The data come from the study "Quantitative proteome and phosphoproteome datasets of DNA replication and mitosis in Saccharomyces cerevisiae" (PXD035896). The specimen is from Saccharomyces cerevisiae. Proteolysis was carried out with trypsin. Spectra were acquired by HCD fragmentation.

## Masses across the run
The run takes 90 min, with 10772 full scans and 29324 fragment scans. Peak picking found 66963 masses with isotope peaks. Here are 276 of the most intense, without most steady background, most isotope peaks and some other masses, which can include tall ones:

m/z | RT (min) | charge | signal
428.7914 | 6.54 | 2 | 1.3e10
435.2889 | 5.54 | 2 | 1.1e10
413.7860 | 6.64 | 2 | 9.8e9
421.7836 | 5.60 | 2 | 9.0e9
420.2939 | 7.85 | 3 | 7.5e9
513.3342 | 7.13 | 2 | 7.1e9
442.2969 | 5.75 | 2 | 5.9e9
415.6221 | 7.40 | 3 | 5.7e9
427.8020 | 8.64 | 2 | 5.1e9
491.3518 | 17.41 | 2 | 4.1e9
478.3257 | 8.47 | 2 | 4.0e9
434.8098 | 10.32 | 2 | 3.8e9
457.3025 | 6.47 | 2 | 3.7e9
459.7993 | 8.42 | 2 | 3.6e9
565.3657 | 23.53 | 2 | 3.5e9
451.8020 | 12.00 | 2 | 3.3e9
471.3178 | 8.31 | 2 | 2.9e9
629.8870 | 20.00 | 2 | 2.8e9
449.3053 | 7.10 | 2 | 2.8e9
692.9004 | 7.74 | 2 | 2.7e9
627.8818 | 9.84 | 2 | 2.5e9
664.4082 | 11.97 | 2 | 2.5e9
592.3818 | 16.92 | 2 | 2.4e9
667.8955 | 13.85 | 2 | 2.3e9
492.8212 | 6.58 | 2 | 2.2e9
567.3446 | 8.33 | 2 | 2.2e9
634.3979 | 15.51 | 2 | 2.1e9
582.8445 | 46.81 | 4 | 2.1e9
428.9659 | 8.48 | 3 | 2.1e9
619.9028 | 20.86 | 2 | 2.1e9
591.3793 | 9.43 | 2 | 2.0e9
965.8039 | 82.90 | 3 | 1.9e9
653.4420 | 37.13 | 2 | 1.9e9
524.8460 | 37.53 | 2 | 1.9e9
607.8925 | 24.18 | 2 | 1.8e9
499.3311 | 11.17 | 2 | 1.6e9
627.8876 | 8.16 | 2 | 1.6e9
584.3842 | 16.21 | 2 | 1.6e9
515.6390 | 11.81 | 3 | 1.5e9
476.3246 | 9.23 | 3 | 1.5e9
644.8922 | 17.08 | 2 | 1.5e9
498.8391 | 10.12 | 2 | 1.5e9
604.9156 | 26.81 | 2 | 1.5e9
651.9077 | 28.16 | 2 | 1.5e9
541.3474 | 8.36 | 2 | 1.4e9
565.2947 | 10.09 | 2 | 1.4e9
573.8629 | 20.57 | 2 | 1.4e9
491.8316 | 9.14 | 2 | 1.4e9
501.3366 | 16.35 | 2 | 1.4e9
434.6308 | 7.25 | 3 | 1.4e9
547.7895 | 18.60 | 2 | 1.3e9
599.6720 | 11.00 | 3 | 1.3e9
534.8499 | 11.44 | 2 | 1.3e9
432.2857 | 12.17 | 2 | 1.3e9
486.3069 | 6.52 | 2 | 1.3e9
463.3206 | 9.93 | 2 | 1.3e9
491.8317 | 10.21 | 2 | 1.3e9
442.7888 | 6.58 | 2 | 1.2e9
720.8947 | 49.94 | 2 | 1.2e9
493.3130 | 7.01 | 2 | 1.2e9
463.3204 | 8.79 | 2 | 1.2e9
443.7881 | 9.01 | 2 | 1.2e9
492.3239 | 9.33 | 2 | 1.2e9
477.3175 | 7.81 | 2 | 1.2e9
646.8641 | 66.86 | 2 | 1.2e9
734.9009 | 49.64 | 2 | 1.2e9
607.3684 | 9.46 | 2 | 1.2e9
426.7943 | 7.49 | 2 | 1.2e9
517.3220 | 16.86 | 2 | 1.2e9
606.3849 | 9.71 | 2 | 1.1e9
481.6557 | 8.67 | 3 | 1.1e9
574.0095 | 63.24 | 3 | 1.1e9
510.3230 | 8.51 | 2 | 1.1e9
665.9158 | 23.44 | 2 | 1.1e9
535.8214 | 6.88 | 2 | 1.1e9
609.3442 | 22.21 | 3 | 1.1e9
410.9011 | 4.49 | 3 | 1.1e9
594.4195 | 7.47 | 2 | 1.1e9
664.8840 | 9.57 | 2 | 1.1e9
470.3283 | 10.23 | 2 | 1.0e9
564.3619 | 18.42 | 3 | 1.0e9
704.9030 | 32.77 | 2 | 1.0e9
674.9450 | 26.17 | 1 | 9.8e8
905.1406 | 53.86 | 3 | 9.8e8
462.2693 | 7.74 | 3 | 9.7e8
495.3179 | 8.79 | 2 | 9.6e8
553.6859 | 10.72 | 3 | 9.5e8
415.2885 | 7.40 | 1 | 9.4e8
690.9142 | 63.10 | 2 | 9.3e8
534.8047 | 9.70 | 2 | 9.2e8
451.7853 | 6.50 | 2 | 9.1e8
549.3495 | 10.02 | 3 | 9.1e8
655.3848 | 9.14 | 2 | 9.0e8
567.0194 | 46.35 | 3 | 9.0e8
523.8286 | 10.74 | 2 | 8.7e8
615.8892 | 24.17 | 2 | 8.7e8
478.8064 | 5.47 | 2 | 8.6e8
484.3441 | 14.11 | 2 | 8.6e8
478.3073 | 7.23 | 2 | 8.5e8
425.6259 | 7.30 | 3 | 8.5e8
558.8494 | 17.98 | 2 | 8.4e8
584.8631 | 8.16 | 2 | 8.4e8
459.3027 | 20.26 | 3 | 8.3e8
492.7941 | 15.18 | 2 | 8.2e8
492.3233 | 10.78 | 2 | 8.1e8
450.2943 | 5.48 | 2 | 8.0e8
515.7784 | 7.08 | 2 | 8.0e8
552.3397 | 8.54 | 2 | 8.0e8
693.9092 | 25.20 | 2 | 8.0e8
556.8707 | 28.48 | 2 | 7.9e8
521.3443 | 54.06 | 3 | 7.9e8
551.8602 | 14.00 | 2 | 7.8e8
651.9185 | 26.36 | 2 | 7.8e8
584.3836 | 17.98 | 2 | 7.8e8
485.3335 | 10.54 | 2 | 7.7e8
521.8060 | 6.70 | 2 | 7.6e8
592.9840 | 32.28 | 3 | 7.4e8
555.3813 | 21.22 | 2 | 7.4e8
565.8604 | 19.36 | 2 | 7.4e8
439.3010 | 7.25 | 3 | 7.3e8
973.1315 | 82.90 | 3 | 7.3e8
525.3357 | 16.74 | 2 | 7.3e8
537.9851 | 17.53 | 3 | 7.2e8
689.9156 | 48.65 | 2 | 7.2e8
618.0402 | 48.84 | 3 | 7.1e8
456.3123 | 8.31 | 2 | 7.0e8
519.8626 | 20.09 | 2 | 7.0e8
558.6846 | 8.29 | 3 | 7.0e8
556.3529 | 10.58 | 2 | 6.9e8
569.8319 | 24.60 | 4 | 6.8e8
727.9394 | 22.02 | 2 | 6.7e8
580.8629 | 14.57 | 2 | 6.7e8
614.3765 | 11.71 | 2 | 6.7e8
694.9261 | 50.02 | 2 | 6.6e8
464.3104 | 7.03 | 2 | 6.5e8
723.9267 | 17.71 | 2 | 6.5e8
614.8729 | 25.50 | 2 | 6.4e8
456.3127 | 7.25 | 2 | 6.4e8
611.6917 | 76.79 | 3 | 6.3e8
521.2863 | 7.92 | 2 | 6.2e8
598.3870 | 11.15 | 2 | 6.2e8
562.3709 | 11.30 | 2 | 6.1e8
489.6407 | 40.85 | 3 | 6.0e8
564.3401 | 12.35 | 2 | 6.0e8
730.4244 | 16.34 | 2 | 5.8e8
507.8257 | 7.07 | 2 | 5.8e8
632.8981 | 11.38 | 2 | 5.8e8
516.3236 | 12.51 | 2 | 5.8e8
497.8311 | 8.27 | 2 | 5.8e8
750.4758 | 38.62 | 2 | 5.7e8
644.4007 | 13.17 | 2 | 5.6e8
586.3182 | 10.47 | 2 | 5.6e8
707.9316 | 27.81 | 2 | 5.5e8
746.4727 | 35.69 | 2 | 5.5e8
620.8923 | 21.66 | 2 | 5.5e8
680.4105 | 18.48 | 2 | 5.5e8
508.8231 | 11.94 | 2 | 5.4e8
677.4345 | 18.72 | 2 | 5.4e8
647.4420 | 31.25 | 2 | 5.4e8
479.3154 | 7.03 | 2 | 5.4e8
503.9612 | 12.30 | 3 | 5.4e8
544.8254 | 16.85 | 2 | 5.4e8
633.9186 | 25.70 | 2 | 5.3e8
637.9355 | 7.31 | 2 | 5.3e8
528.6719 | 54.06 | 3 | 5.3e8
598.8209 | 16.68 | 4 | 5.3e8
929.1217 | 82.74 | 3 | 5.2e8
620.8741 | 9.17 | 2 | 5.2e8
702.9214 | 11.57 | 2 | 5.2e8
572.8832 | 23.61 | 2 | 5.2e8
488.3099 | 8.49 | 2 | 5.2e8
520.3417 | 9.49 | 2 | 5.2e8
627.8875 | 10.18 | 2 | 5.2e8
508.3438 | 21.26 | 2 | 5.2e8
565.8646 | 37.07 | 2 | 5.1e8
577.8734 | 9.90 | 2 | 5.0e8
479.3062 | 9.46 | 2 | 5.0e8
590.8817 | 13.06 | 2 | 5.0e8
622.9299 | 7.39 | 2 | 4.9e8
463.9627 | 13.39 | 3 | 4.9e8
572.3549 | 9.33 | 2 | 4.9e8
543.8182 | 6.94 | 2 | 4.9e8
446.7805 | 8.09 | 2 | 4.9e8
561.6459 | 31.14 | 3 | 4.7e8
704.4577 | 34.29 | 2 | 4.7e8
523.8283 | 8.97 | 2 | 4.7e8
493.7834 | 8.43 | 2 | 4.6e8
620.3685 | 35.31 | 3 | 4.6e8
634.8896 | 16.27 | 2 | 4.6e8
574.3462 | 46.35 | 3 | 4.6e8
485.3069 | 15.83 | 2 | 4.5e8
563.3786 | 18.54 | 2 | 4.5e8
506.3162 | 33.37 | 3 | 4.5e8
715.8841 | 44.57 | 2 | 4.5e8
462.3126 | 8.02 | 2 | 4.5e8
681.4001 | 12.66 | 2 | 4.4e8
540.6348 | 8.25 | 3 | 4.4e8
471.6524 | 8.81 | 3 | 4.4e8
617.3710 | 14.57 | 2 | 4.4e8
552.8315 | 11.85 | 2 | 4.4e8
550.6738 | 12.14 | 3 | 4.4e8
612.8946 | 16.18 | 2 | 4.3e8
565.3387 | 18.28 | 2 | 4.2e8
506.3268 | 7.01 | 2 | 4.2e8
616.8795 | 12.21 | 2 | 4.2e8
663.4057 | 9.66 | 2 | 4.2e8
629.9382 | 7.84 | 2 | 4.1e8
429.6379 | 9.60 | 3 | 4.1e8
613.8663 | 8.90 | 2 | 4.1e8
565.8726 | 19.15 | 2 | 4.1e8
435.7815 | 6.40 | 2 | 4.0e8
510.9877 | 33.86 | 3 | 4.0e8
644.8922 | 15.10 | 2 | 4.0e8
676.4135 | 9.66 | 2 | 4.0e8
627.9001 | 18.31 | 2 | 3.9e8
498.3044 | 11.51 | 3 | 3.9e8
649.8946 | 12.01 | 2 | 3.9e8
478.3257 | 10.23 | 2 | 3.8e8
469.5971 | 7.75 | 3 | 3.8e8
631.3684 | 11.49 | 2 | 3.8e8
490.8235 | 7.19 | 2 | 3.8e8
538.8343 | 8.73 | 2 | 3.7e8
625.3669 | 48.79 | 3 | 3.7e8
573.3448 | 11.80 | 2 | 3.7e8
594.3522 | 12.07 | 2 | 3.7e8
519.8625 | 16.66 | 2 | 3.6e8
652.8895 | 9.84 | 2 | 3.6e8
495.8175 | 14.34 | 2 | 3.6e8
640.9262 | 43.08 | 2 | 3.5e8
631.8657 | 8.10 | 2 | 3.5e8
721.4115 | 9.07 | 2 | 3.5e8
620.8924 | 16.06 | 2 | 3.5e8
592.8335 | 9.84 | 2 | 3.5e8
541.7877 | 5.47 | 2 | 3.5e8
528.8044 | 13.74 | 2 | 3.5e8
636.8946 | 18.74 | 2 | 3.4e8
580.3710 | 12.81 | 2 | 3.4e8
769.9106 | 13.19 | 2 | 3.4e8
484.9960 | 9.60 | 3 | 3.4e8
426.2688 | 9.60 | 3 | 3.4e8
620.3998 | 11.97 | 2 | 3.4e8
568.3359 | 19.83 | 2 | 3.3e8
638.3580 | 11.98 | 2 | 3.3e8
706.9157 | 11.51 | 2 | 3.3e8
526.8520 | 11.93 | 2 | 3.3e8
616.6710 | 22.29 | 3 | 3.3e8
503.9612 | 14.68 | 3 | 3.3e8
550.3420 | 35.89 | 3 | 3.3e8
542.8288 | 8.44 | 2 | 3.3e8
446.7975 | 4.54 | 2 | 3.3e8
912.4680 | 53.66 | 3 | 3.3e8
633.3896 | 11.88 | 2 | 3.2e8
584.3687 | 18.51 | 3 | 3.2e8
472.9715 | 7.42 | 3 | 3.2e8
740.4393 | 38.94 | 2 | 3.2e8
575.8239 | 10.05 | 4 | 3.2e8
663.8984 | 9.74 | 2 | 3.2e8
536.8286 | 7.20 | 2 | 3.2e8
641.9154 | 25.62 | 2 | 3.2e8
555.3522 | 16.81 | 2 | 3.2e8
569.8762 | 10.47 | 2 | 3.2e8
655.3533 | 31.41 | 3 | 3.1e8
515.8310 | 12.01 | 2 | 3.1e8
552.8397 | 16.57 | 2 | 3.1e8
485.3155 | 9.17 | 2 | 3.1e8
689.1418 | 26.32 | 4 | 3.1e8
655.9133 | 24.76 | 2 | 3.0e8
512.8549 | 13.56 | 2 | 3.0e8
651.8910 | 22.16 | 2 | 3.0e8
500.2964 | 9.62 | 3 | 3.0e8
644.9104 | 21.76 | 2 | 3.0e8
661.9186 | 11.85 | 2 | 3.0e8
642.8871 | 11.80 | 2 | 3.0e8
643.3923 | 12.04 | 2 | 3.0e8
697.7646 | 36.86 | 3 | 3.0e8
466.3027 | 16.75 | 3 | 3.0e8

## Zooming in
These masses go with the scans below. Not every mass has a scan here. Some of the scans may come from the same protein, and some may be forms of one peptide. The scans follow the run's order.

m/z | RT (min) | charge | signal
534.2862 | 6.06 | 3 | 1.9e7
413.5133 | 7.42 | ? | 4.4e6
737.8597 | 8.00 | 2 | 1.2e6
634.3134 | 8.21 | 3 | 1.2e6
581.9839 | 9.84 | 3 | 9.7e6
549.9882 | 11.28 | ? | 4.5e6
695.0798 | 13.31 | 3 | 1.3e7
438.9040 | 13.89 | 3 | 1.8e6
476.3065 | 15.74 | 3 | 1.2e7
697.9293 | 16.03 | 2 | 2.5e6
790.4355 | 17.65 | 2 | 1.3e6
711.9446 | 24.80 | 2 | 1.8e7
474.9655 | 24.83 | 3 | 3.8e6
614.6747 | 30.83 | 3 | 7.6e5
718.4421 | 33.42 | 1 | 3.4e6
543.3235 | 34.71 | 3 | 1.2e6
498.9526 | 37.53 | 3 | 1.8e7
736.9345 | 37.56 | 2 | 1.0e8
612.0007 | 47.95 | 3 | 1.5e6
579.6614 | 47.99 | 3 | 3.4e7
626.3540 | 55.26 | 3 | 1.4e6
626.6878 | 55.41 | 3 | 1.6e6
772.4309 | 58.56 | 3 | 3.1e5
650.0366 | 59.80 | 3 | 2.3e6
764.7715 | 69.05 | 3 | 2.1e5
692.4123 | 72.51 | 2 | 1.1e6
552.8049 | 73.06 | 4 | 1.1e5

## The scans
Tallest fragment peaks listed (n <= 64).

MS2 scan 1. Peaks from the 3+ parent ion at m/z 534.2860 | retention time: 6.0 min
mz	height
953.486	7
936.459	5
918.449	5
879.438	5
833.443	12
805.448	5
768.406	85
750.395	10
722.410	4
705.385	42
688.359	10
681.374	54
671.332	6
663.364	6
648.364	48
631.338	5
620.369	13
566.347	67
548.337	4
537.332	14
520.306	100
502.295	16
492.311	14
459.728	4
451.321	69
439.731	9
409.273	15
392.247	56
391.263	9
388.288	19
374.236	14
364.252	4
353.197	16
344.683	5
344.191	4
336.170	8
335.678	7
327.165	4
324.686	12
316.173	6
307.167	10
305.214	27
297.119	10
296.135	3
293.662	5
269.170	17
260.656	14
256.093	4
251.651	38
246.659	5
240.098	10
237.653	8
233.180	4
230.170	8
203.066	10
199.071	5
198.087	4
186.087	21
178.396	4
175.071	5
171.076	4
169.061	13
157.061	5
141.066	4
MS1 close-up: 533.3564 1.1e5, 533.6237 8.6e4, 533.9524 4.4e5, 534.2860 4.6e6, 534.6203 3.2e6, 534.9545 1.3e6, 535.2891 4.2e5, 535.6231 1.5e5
Ions assigned:
520.31: b2
768.41: y4
451.32: y1
566.35: y2
392.25: b1
681.37: y3
648.36: b3
705.39: b4
305.21: tag ion
186.09: int. QG
502.30: b2-18
492.31: a2
620.37: a3
833.44: b5
203.07: int. SD
688.36: b4-17
750.40: y4-18
439.73: y5-18^2
953.49: y6
663.36: y3-18
879.44: y5-17
631.34: b3-17
805.45: a5
936.46: y6-17
175.07: int. SD-28
364.25: a1
548.34: y2-18
Peptide candidates:
1) [TMTpro]-SQQGQSDDK[TMTpro] (very high, 99%)

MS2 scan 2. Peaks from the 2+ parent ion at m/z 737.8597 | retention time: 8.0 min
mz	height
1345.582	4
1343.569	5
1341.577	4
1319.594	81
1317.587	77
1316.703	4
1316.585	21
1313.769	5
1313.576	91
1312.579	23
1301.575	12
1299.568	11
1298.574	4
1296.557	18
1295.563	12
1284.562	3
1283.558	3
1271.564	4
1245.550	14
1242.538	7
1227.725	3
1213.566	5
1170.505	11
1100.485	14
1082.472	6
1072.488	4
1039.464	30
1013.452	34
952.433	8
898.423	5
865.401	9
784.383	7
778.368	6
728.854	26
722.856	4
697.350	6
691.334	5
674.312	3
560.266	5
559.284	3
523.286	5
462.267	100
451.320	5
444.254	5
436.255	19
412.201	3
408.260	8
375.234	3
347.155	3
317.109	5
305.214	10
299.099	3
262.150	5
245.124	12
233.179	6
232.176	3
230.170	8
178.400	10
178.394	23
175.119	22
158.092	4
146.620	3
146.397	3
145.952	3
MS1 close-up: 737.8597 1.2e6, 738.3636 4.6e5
Ions assigned:
462.27: y4
1013.45: b8
1039.46: y11
728.85: prec-18^2
175.12: y1
436.26: b1
1100.49: b9
245.12: y2-17
305.21: tag ion
865.40: y9
408.26: a1
952.43: y10
784.38: b5
778.37: y8
1082.47: b9-18
697.35: b4
691.33: y7
560.27: y5-17
1213.57: b10
898.42: b7
523.29: b2
262.15: y2
317.11: int. SGGD
444.25: y4-18
1072.49: a9
158.09: y1-17
559.28: y5-18
674.31: y7-17
375.23: y3
Peptide candidates:
1) [TMTpro]-MSSSSGGDSISR (very high, 99%)

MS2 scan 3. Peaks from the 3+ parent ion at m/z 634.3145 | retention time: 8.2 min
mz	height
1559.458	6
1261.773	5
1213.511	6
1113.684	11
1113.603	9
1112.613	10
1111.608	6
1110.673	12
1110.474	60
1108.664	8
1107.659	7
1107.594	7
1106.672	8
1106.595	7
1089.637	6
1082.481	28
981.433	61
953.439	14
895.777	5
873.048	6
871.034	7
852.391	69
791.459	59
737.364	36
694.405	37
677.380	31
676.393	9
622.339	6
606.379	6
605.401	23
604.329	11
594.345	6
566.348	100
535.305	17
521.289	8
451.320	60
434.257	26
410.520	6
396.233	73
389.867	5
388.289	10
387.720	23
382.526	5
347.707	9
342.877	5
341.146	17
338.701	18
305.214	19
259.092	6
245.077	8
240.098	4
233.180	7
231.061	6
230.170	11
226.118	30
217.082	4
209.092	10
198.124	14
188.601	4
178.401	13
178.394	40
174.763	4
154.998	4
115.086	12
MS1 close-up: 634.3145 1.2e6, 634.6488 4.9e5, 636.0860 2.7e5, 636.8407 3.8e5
Ions assigned:
566.35: y2
396.23: y4^2
852.39: b5
981.43: b6
1110.47: b7
451.32: y1
791.46: y4
694.41: y3
737.36: b4
677.38: y3-17
226.12: int. PQ
1082.48: a7
434.26: b1
387.72: y4-17^2
305.21: tag ion
338.70: y3-18^2
535.31: b2
341.15: int. PQD
953.44: a6
198.12: int. PQ-28
604.33: b3-18
676.39: y3-18
347.71: y3^2
245.08: int. DE
622.34: b3
259.09: int. EE
594.35: a3
231.06: int. DD
217.08: int. DE-28
Peptide candidates:
1) [TMTpro]-ETSDDEEPQDK[TMTpro] (very high, 99%)

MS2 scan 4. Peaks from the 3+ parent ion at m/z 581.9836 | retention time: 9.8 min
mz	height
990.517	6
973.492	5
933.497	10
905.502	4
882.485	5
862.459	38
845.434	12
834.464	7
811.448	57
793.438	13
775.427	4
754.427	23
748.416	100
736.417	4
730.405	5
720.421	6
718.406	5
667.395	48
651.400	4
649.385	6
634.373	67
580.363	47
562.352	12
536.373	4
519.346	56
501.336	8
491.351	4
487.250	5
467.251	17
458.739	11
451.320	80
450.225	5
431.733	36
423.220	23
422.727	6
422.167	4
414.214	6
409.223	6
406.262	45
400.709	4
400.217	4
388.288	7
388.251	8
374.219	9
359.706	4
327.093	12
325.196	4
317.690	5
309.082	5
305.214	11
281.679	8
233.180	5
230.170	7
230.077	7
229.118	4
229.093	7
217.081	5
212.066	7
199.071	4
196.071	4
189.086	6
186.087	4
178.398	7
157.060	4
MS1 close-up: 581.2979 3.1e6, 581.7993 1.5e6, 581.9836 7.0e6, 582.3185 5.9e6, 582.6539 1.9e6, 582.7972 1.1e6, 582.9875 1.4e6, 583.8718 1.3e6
Ions assigned:
748.42: b4
451.32: y1
634.37: b3
811.45: y5
519.35: b2
667.40: y3
580.36: y2
406.26: b1
862.46: b5
754.43: y4
793.44: y5-18
562.35: y2-18
845.43: b5-17
305.21: tag ion
933.50: b6
501.34: b2-18
281.68: y2-18^2
230.08: int. DN
229.09: int. NN
834.46: a5
720.42: a4
189.09: int. SE-28
990.52: b7
649.39: y3-18
882.49: y6
973.49: b7-17
730.41: b4-18
217.08: int. SE
491.35: a2
199.07: int. SE-18
186.09: int. NA
736.42: y4-18
229.12: int. LD
905.50: a6
325.20: y3-18^2
Peptide candidates:
1) [TMTpro]-TLDNNAGSSEK[TMTpro] (very high, 99%)

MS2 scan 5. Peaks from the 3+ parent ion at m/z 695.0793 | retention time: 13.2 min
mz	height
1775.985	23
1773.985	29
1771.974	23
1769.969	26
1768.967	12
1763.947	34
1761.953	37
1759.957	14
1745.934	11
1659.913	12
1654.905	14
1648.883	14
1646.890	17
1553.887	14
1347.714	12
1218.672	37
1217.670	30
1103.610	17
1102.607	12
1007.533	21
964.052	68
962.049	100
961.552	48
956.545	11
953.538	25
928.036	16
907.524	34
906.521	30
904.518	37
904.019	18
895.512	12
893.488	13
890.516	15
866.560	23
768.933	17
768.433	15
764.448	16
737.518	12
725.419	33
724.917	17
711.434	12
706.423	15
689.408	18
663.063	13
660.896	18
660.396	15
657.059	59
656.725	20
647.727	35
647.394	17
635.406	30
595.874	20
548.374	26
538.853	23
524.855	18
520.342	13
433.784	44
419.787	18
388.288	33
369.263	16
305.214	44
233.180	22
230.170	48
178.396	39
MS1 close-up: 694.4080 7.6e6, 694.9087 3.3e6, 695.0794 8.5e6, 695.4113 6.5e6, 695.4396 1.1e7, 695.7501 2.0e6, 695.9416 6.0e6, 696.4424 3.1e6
Ions assigned:
433.78: b2^2
305.21: tag ion
1218.67: y8+i
635.41: y3
1217.67: y8
548.37: y2
538.85: b4^2
866.56: b2
1007.53: y6
595.87: b5^2
689.41: prec-17^3
660.90: b6^2+i
724.92: b7^2
768.93: b8^2+i
764.45: y4
369.26: b1^2
768.43: b8^2
660.40: b6^2
893.49: y5
737.52: b1
1102.61: y7-18
Peptide candidates:
1) [TMTpro]-K[TMTpro]EPLNEESK[TMTpro]P (very high, 99%)

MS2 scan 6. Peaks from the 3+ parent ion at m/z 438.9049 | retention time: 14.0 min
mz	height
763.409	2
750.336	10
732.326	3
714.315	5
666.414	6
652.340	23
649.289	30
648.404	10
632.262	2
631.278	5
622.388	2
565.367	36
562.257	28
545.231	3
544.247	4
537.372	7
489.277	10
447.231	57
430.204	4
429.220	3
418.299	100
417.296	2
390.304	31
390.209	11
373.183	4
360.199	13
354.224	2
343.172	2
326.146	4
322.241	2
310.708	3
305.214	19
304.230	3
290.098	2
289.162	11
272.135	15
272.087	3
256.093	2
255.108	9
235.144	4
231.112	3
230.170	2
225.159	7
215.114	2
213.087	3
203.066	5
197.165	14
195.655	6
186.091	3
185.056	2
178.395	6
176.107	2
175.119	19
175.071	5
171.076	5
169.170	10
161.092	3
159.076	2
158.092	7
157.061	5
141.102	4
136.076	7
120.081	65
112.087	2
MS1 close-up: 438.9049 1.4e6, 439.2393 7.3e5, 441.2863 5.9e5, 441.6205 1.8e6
Ions assigned:
418.30: b1
120.08: F immonium
447.23: y4
565.37: b2
390.30: a1
649.29: y6
562.26: y5
305.21: tag ion
175.12: y1
272.14: y2-17
360.20: y3
289.16: y2
648.40: b3-18
750.34: y7
537.37: a2
158.09: y1-17
666.41: b3
631.28: y6-18
175.07: int. SD-28
203.07: int. SD
544.25: y5-18
430.20: y4-17
732.33: y7-18
272.09: int. SDS-18
545.23: y5-17
429.22: y4-18
215.11: y4-18^2
343.17: y3-17
159.08: int. SA
185.06: int. SD-18
112.09: R-17 immonium
290.10: int. SDS
632.26: y6-17
Peptide candidates:
1) [TMTpro]-IFTSDSANR (very high, 99%)

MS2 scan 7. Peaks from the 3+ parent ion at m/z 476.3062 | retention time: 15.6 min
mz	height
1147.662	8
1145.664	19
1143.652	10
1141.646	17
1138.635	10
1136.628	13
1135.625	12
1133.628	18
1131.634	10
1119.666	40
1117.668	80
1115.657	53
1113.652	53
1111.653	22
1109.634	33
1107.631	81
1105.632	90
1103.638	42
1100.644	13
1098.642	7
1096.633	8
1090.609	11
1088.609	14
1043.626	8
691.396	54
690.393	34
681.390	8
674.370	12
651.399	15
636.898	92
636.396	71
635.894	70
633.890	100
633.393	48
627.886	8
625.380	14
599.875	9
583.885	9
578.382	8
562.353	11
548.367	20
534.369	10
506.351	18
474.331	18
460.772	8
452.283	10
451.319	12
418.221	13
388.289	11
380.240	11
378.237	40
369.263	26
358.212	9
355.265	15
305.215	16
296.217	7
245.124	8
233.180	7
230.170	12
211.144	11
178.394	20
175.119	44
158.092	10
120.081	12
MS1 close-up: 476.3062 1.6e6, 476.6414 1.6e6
Ions assigned:
175.12: y1
690.39: y6
369.26: b1^2
474.33: b3^2
305.22: tag ion
120.08: F immonium
158.09: y1-17
245.12: y2-17
Peptide candidates:
1) [TMTpro]-K[TMTpro]PLFASR (moderate, 80%)
2) another sequence or form (very low, 20%)

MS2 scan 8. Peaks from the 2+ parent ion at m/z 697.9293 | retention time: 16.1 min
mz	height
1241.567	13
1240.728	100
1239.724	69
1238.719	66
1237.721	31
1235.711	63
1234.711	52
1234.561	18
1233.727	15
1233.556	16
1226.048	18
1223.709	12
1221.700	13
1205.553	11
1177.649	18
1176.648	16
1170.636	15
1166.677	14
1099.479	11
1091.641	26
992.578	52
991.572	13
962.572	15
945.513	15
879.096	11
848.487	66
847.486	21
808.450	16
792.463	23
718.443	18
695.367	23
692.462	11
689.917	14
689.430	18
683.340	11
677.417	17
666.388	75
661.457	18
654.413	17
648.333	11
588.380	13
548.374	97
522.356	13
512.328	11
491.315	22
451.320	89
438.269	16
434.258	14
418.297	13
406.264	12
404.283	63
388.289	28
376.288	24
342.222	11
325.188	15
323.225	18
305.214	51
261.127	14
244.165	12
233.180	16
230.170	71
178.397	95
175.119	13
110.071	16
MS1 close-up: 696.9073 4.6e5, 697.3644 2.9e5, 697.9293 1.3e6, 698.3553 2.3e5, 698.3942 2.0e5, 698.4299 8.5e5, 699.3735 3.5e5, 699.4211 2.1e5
Ions assigned:
548.37: y2
451.32: y1
404.28: b1
305.21: tag ion
376.29: a1
491.32: b2
847.49: b5
718.44: b4
677.42: y3
991.57: y6
Peptide candidates:
1) [TMTpro]-VSINEPK[TMTpro] (high, 95%)

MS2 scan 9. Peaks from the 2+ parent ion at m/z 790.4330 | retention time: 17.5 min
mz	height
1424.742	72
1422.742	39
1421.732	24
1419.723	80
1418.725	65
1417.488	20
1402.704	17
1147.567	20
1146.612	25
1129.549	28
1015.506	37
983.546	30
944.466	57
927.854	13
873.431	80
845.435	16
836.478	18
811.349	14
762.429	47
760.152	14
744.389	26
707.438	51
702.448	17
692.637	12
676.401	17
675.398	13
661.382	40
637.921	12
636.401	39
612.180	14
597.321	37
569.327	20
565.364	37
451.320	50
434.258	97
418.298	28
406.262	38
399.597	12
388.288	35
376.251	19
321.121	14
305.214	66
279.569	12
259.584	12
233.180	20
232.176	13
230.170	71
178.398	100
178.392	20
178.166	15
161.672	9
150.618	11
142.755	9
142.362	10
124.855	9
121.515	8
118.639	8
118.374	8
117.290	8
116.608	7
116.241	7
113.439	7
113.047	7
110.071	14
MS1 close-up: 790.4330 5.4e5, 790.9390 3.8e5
Ions assigned:
434.26: b1
873.43: b4
305.21: tag ion
944.47: b5
707.44: y4
451.32: y1
636.40: y3
406.26: a1
597.32: b2
1015.51: b6
565.36: y2
983.55: y6
1129.55: b7
744.39: b3
1146.61: y7
569.33: a2
836.48: y5
845.44: a4
Peptide candidates:
1) [TMTpro]-EYFEAANK[TMTpro] (very high, 99%)

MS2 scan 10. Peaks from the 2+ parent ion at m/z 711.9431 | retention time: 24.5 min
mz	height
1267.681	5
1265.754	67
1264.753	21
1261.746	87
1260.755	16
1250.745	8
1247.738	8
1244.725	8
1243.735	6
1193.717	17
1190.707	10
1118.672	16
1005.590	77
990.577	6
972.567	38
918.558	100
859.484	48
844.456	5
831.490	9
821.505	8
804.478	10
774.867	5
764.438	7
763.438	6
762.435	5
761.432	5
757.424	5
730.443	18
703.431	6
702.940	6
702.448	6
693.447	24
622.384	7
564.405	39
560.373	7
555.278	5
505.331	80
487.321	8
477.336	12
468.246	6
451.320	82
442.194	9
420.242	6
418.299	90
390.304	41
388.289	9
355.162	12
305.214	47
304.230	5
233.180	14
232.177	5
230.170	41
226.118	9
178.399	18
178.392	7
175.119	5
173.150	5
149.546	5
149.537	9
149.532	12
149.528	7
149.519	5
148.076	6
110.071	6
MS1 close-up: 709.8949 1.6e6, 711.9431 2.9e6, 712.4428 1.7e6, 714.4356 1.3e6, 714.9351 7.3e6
Ions assigned:
918.56: y5
418.30: b1
451.32: y1
505.33: b2
1005.59: y6
859.48: b5
305.21: tag ion
390.30: a1
564.41: y2
972.57: b6
693.45: y3
730.44: b4
477.34: a2
355.16: int. PQE
804.48: y4-17
442.19: int. SPQE
831.49: a5
226.12: int. PQ
487.32: b2-18
821.51: y4
702.94: prec-18^2
703.43: prec-17^2
468.25: int. PQEL
702.45: a4
Peptide candidates:
1) [TMTpro]-LSPQELK[TMTpro] (high, 95%)

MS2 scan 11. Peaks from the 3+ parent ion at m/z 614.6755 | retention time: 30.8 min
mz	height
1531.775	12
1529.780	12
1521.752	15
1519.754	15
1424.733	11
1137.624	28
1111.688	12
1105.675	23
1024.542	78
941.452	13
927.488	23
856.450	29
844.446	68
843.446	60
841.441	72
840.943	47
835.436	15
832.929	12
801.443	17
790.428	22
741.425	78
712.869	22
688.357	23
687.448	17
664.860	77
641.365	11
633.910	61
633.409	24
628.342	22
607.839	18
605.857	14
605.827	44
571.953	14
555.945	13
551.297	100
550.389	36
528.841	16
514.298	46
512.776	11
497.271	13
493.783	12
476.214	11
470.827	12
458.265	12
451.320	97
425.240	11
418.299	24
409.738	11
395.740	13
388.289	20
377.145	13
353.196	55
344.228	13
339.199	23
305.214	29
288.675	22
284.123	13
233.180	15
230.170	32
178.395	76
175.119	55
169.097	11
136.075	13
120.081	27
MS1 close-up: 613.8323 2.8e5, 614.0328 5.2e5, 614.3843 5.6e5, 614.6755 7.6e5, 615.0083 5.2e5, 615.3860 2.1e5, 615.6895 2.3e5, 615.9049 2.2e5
Ions assigned: nothing assigned
Peptide candidates: unassigned

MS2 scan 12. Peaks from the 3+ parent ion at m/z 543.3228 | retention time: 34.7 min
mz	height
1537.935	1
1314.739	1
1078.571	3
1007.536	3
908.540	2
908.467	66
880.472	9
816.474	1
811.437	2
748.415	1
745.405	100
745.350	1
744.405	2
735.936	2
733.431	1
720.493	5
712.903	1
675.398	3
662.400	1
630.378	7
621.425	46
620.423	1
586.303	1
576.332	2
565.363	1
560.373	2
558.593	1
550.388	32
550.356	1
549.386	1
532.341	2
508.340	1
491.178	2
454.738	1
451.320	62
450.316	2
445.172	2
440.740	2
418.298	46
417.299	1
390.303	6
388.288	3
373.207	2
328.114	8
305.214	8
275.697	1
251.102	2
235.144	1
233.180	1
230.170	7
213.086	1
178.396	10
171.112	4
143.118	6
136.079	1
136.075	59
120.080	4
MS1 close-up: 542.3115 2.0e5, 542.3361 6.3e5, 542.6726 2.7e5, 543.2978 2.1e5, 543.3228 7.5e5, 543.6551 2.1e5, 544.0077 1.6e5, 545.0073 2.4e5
Ions assigned:
745.41: b4
908.47: b5
451.32: y1
136.08: Y immonium
621.43: y3
418.30: b1
550.39: y2
880.47: a5
305.21: tag ion
328.11: int. PDD
630.38: b3
143.12: int. VA-28
390.30: a1
720.49: y4
171.11: int. VA
1007.54: b6
1078.57: b7
491.18: int. PDDY
275.70: y2^2
213.09: int. PD
Peptide candidates:
1) [TMTpro]-LPDDYVAVK[TMTpro] (very high, 99%)

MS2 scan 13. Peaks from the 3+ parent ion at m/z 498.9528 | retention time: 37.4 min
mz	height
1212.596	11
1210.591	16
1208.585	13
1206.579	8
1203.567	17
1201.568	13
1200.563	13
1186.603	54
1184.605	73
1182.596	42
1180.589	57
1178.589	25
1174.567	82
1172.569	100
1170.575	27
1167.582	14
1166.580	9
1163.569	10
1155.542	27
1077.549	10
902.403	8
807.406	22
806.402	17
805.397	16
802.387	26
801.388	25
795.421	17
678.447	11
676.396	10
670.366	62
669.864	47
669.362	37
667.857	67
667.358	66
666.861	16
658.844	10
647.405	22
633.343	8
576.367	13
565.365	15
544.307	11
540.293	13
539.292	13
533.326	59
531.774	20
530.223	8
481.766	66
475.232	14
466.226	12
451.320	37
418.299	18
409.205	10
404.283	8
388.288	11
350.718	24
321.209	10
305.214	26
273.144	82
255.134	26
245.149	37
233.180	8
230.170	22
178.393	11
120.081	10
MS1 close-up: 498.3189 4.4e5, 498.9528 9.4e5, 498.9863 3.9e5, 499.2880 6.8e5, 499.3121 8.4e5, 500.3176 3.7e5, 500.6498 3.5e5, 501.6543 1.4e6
Ions assigned:
481.77: y5^2
533.33: b2
451.32: y1
305.21: tag ion
418.30: b1
678.45: y3
120.08: F immonium
1077.55: y6
Peptide candidates:
1) [TMTpro]-IDFDNIK[TMTpro] and a sodium ion in place of a proton (+21.982 Da), position not fixed by the fragments (low, 40%)
2) another sequence or form (low, 60%)

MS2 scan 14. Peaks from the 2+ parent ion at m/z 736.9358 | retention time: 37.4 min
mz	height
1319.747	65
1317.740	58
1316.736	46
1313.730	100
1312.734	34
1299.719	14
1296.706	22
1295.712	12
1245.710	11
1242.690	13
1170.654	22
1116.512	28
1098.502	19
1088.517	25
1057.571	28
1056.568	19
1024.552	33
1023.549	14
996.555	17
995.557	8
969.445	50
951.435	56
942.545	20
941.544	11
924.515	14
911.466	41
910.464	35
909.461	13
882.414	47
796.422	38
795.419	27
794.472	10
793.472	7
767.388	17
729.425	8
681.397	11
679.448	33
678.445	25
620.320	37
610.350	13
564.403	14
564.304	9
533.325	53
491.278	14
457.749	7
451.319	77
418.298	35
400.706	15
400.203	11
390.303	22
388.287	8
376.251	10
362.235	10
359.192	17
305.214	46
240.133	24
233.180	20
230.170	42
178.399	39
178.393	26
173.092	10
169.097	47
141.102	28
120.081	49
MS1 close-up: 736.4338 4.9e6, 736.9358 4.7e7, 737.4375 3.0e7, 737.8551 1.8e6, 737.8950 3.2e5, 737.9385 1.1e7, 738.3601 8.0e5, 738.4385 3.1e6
Ions assigned:
451.32: y1
533.33: b2
120.08: F immonium
305.21: tag ion
418.30: b1
795.42: b4
678.45: y3
390.30: a1
564.40: y2
909.46: b5
793.47: y4
Peptide candidates:
1) [TMTpro]-IDFDNIK[TMTpro] (very high, 99%)

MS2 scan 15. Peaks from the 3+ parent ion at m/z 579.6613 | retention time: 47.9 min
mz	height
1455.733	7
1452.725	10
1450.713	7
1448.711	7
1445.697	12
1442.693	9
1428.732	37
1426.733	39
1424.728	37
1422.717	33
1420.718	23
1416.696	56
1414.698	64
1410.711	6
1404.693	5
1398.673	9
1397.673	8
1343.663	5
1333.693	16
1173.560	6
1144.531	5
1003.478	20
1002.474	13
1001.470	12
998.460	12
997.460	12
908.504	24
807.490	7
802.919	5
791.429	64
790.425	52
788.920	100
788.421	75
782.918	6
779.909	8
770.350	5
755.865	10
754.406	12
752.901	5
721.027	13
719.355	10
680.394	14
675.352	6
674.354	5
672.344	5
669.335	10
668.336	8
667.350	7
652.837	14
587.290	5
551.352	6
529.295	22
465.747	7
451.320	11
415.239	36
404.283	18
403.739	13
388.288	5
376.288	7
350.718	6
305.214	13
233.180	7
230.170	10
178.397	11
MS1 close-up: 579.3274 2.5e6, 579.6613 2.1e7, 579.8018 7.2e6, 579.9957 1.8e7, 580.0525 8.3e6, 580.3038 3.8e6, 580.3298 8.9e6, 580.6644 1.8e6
Ions assigned:
415.24: y4^2
908.50: b5
529.30: y6^2
404.28: b1
1333.69: y8
680.39: b3
305.21: tag ion
451.32: y1
667.35: y8^2
376.29: a1
Peptide candidates:
1) [TMTpro]-VEFLDNYTK[TMTpro] (moderate, 80%)
2) another sequence or form (very low, 20%)

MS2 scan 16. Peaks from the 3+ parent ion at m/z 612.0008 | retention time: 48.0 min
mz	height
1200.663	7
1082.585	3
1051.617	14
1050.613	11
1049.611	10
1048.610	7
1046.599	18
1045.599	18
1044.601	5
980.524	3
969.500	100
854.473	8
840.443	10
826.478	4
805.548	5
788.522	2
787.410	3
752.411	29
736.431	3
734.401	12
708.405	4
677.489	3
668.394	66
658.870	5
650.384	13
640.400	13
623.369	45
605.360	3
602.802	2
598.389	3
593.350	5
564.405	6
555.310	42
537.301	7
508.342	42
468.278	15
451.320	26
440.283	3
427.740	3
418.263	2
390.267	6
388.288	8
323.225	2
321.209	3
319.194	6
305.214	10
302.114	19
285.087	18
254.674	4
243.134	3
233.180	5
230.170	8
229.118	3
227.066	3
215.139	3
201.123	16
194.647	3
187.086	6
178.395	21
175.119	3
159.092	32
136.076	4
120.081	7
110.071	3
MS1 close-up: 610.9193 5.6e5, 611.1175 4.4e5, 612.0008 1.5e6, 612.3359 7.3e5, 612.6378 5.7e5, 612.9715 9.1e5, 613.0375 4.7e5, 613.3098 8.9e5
Ions assigned:
969.50: b5
668.39: b3
623.37: y3
555.31: b2
508.34: y2
159.09: W immonium
752.41: y4
451.32: y1
302.11: int. WD
201.12: int. SI
468.28: b1
640.40: a3
650.38: b3-18
734.40: y4-18
305.21: tag ion
854.47: b4
537.30: b2-18
136.08: Y immonium
254.67: y2^2
826.48: a4
980.52: y6
243.13: int. IE
440.28: a1
1082.59: b6
229.12: int. DI
605.36: y3-18
215.14: int. IE-28
Peptide candidates:
1) [TMTpro]-YSIWDIEDGK[TMTpro] (very high, 99%)

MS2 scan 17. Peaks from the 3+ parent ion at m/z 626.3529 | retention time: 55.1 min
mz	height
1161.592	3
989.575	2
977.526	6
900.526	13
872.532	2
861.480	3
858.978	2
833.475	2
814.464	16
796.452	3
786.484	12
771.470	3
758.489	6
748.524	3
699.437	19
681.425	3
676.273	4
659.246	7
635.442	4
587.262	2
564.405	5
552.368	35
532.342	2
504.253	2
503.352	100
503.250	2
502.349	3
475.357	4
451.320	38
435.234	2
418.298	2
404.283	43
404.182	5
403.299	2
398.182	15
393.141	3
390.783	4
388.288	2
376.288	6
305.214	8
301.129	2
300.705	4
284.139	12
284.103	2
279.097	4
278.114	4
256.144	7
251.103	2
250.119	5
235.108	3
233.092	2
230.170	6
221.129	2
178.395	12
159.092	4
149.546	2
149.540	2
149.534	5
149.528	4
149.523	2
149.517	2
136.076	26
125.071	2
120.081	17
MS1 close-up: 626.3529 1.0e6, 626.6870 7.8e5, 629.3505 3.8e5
Ions assigned:
503.35: b2
404.28: b1
451.32: y1
552.37: y2
136.08: Y immonium
699.44: y3
120.08: F immonium
814.46: y4
398.18: int. PWN
900.53: b5
284.14: int. PW
786.48: b4
305.21: tag ion
256.14: int. PW-28
376.29: a1
977.53: y5
758.49: a4
250.12: int. NY-28
676.27: int. PWNYD
475.36: a2
278.11: int. NY
279.10: int. YD
159.09: W immonium
681.43: y3-18
393.14: int. NYD
796.45: y4-18
1161.59: b7-17
301.13: int. WN
872.53: a5
251.10: int. YD-28
Peptide candidates:
1) [TMTpro]-VVPWNYDFTK[TMTpro] (very high, 99%)

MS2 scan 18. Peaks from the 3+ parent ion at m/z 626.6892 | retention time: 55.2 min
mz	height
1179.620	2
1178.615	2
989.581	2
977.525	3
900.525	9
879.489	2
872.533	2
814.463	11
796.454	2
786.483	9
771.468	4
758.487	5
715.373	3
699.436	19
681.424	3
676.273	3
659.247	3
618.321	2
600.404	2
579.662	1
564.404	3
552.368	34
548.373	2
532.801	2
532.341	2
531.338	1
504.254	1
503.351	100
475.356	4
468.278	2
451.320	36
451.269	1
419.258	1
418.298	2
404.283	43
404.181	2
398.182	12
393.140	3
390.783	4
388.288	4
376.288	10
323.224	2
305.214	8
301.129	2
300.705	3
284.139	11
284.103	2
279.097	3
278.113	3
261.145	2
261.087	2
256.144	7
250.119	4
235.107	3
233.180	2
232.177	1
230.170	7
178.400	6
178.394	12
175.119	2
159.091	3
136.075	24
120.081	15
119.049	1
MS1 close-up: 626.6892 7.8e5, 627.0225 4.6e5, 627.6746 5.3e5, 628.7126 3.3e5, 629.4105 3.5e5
Ions assigned:
503.35: b2
404.28: b1
451.32: y1
552.37: y2
136.08: Y immonium
699.44: y3
120.08: F immonium
398.18: int. PWN
814.46: y4
284.14: int. PW
376.29: a1
786.48: b4
900.53: b5
305.21: tag ion
256.14: int. PW-28
758.49: a4
475.36: a2
250.12: int. NY-28
393.14: int. NYD
676.27: int. PWNYD
278.11: int. NY
977.53: y5
279.10: int. YD
159.09: W immonium
681.42: y3-18
1179.62: b7+i
301.13: int. WN
796.45: y4-18
600.40: b3
872.53: a5
1178.62: b7
Peptide candidates:
1) [TMTpro]-VVPWNYDFTK[TMTpro] isolated at M+1 (very high, 99%)

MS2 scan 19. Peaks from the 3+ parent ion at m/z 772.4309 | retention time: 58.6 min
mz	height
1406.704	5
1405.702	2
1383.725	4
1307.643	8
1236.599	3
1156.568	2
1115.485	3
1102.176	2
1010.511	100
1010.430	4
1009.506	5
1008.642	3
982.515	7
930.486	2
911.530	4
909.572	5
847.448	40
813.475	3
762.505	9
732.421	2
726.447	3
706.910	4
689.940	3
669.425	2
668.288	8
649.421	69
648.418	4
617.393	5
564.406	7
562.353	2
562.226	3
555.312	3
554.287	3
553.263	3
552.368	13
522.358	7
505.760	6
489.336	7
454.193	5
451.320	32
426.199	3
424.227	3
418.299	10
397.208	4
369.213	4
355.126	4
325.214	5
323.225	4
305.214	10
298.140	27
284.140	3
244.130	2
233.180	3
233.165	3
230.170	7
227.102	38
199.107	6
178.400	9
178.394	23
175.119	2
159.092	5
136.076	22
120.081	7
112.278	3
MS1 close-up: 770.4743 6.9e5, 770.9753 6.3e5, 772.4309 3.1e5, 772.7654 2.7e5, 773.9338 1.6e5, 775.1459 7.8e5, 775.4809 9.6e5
Ions assigned:
1010.51: b6
649.42: y3
847.45: b5
227.10: int. PE
451.32: y1
298.14: int. PEA
136.08: Y immonium
552.37: y2
305.21: tag ion
418.30: b1
762.51: y4
1307.64: b9
982.52: a6
489.34: b2
120.08: F immonium
199.11: int. PT
1406.70: b10
325.21: y3^2
909.57: y5
617.39: b3
397.21: int. PEAV
1236.60: b8
1008.64: y6
732.42: b4
Peptide candidates:
1) [TMTpro]-IAQDDYPEAVFLPTK[TMTpro] (very high, 99%)

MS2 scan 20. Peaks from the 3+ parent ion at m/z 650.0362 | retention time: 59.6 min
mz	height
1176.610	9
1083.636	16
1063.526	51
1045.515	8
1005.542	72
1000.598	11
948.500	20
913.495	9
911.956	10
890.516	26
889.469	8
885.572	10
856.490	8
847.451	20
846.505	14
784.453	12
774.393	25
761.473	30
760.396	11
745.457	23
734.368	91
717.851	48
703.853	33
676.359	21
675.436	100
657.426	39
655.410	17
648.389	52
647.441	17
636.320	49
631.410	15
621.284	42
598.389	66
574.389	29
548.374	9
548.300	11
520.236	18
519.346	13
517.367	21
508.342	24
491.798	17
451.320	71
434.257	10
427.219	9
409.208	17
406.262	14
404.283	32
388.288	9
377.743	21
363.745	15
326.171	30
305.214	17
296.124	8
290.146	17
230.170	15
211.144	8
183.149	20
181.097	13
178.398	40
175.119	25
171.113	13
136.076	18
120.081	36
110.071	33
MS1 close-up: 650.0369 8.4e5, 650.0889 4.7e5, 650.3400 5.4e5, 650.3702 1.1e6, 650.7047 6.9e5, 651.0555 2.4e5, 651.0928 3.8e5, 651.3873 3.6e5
Ions assigned:
675.44: b4
734.37: y6
1063.53: y9
621.28: y5
657.43: b4-18
404.28: b1
326.17: int. PID
574.39: b3
175.12: y1
517.37: b2
948.50: y8
847.45: y7
520.24: y4
647.44: a4
305.21: tag ion
290.15: y2
1083.64: b8-18
1000.60: b7
885.57: b6
1176.61: y10
427.22: int. TPID
1045.52: y9-18
Peptide candidates:
1) [TMTpro]-VLGTPIDTIITTEDR (very high, 99%)

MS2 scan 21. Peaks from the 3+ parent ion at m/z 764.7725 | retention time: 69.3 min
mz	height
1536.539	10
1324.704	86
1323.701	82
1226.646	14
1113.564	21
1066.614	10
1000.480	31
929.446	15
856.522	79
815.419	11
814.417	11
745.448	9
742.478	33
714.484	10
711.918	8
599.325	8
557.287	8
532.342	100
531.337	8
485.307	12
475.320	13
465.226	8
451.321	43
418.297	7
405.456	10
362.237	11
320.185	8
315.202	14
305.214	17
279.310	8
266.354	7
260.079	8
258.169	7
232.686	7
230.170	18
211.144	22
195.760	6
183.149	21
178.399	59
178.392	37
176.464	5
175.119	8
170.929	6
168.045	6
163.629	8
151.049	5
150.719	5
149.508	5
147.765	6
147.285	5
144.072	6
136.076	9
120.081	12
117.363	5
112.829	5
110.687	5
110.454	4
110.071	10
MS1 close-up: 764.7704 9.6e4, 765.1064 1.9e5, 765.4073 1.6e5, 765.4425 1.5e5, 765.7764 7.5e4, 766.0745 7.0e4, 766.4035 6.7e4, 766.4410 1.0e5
Ions assigned:
532.34: b3
1324.70: y12+i
1323.70: y12
856.52: b6
742.48: b5
1000.48: y9
211.14: int. PI
183.15: int. PI-28
1113.56: y10
305.21: tag ion
929.45: y8
1226.65: y11
475.32: b2
815.42: y7+i
814.42: y7
362.24: b1
110.07: H immonium
714.48: a5
557.29: y10^2
465.23: y8^2
175.12: y1
599.33: y5
Peptide candidates:
1) [TMTpro]-GLGPINIPLLADTNHSLSR (very high, 99%)

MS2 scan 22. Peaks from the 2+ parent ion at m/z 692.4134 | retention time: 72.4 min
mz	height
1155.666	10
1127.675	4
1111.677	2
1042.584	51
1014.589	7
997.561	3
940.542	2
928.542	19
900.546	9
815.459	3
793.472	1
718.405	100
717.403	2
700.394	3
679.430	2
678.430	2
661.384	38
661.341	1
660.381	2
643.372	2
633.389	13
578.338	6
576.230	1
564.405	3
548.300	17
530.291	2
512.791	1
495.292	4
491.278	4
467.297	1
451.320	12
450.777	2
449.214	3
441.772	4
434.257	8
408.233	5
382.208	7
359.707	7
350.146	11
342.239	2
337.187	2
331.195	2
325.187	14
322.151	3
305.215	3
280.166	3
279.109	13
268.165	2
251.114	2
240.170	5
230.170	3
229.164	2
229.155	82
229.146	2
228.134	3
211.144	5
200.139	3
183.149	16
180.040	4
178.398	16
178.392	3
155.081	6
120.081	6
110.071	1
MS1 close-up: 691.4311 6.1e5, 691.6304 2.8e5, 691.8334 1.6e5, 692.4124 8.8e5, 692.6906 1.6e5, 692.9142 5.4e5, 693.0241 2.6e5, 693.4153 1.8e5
Ions assigned:
718.41: b5
229.16: y2
1042.58: b8
661.38: b4
928.54: b7
548.30: b3
325.19: int. PIN
633.39: a4
1155.67: b9
900.55: a7
434.26: b1
382.21: int. GPIN
1014.59: a8
155.08: int. GP
211.14: y2-18
1127.68: a9
491.28: b2
200.14: int. IN-28
305.22: tag ion
228.13: int. IN
815.46: b6
700.39: b5-18
530.29: b3-18
268.17: int. LGP
643.37: b4-18
342.24: y3
Peptide candidates:
1) [TMTpro]-EGGLGPINIPL (very high, 99%)

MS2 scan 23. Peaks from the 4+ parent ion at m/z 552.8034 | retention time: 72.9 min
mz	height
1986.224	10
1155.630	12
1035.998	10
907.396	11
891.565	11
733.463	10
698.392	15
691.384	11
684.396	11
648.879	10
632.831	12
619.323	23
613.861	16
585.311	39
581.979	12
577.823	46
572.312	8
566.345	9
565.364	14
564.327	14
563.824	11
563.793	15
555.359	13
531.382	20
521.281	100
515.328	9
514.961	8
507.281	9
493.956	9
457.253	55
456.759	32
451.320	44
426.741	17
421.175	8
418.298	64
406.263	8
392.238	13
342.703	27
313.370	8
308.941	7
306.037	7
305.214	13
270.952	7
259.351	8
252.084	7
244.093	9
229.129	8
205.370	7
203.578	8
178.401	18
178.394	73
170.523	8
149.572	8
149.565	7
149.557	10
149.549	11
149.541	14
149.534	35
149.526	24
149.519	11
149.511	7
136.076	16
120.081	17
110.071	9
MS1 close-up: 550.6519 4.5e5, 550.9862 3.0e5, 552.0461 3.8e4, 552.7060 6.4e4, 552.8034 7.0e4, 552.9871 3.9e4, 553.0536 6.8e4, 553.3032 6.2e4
Ions assigned:
521.28: b6^2
418.30: b1
457.25: y4
577.82: b7^2
585.31: y5
456.76: b5^2
342.70: b3^2
698.39: y6
392.24: b4^2
305.21: tag ion
555.36: b2
684.40: b3
691.38: b9^2
110.07: H immonium
229.13: y4^2
Peptide candidates:
1) [TMTpro]-IHEVEEILNELQPNAR (very high, 99%)

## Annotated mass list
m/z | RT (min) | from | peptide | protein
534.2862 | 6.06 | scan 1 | [TMTpro]-SQQGQSDDK[TMTpro] | MIA40
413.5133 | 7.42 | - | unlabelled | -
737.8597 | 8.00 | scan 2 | [TMTpro]-MSSSSGGDSISR | IGO2
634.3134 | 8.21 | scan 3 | [TMTpro]-ETSDDEEPQDK[TMTpro] | MIA40
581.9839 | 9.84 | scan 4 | [TMTpro]-TLDNNAGSSEK[TMTpro] | MIA40
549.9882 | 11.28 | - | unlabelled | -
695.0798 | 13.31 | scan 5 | [TMTpro]-K[TMTpro]EPLNEESK[TMTpro]P | MIA40
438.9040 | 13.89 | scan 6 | [TMTpro]-IFTSDSANR | SBP1
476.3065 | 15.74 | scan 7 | [TMTpro]-K[TMTpro]PLFASR (uncertain) | MIA40, if the peptide is right
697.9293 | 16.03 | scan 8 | [TMTpro]-VSINEPK[TMTpro] | URA2
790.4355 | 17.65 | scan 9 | [TMTpro]-EYFEAANK[TMTpro] | TSA1
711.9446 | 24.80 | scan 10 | [TMTpro]-LSPQELK[TMTpro] | IGO2
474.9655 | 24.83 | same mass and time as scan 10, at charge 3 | [TMTpro]-LSPQELK[TMTpro] | IGO2
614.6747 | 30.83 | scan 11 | unlabelled | -
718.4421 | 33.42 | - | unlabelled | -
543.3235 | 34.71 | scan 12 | [TMTpro]-LPDDYVAVK[TMTpro] | URA2
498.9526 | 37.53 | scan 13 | [TMTpro]-IDFDNIK[TMTpro], carrying a sodium ion in place of a proton (+21.982 Da) at an undetermined site (only a guess) | SBP1, if the peptide is right
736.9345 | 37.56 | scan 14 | [TMTpro]-IDFDNIK[TMTpro] | SBP1
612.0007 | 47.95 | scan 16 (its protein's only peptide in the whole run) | [TMTpro]-YSIWDIEDGK[TMTpro] | SPC3 (rests on one peptide)
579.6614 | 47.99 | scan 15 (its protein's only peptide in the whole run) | [TMTpro]-VEFLDNYTK[TMTpro] (uncertain) | TTI2, if the peptide is right (rests on one peptide)
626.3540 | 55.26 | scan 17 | [TMTpro]-VVPWNYDFTK[TMTpro] | URA2
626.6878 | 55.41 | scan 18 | [TMTpro]-VVPWNYDFTK[TMTpro] isolated at M+1 | URA2
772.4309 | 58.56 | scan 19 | [TMTpro]-IAQDDYPEAVFLPTK[TMTpro] | URA2
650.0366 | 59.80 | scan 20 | [TMTpro]-VLGTPIDTIITTEDR | URA2
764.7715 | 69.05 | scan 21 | [TMTpro]-GLGPINIPLLADTNHSLSR | TSA1
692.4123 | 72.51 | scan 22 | [TMTpro]-EGGLGPINIPL | TSA1
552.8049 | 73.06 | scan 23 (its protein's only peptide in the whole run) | [TMTpro]-IHEVEEILNELQPNAR | SMC1 (rests on one peptide)

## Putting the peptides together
- Scans 1, 3, 4 and 5: 4 peptides of Mitochondrial intermembrane space import and assembly protein 40 (MIA40, P36046). These scans cover residues 198-208, 219-227, 354-364 and 394-403 of its 403 residues. Scan 7 may belong here too.
- Scans 2 and 10: 2 peptides of mRNA stability protein IGO2 (IGO2, Q9P305). These scans cover residues 30-36 and 105-116 of its 131 residues.
- Scans 6 and 14: 2 peptides of Single-stranded nucleic acid-binding protein (SBP1, P10080). These scans cover residues 93-99 and 228-236 of its 294 residues. Scan 13 may belong here too.
- Scans 8, 12, 17, 18, 19 and 20: 5 peptides of Multifunctional protein URA2 (URA2, P07259). These scans cover residues 199-205, 253-262, 544-558, 1302-1310 and 1687-1701 of its 2214 residues.
- Scans 9, 21 and 22: 3 peptides of Peroxiredoxin TSA1 (TSA1, P34760). These scans cover residues 90-110 and 189-196 of its 196 residues.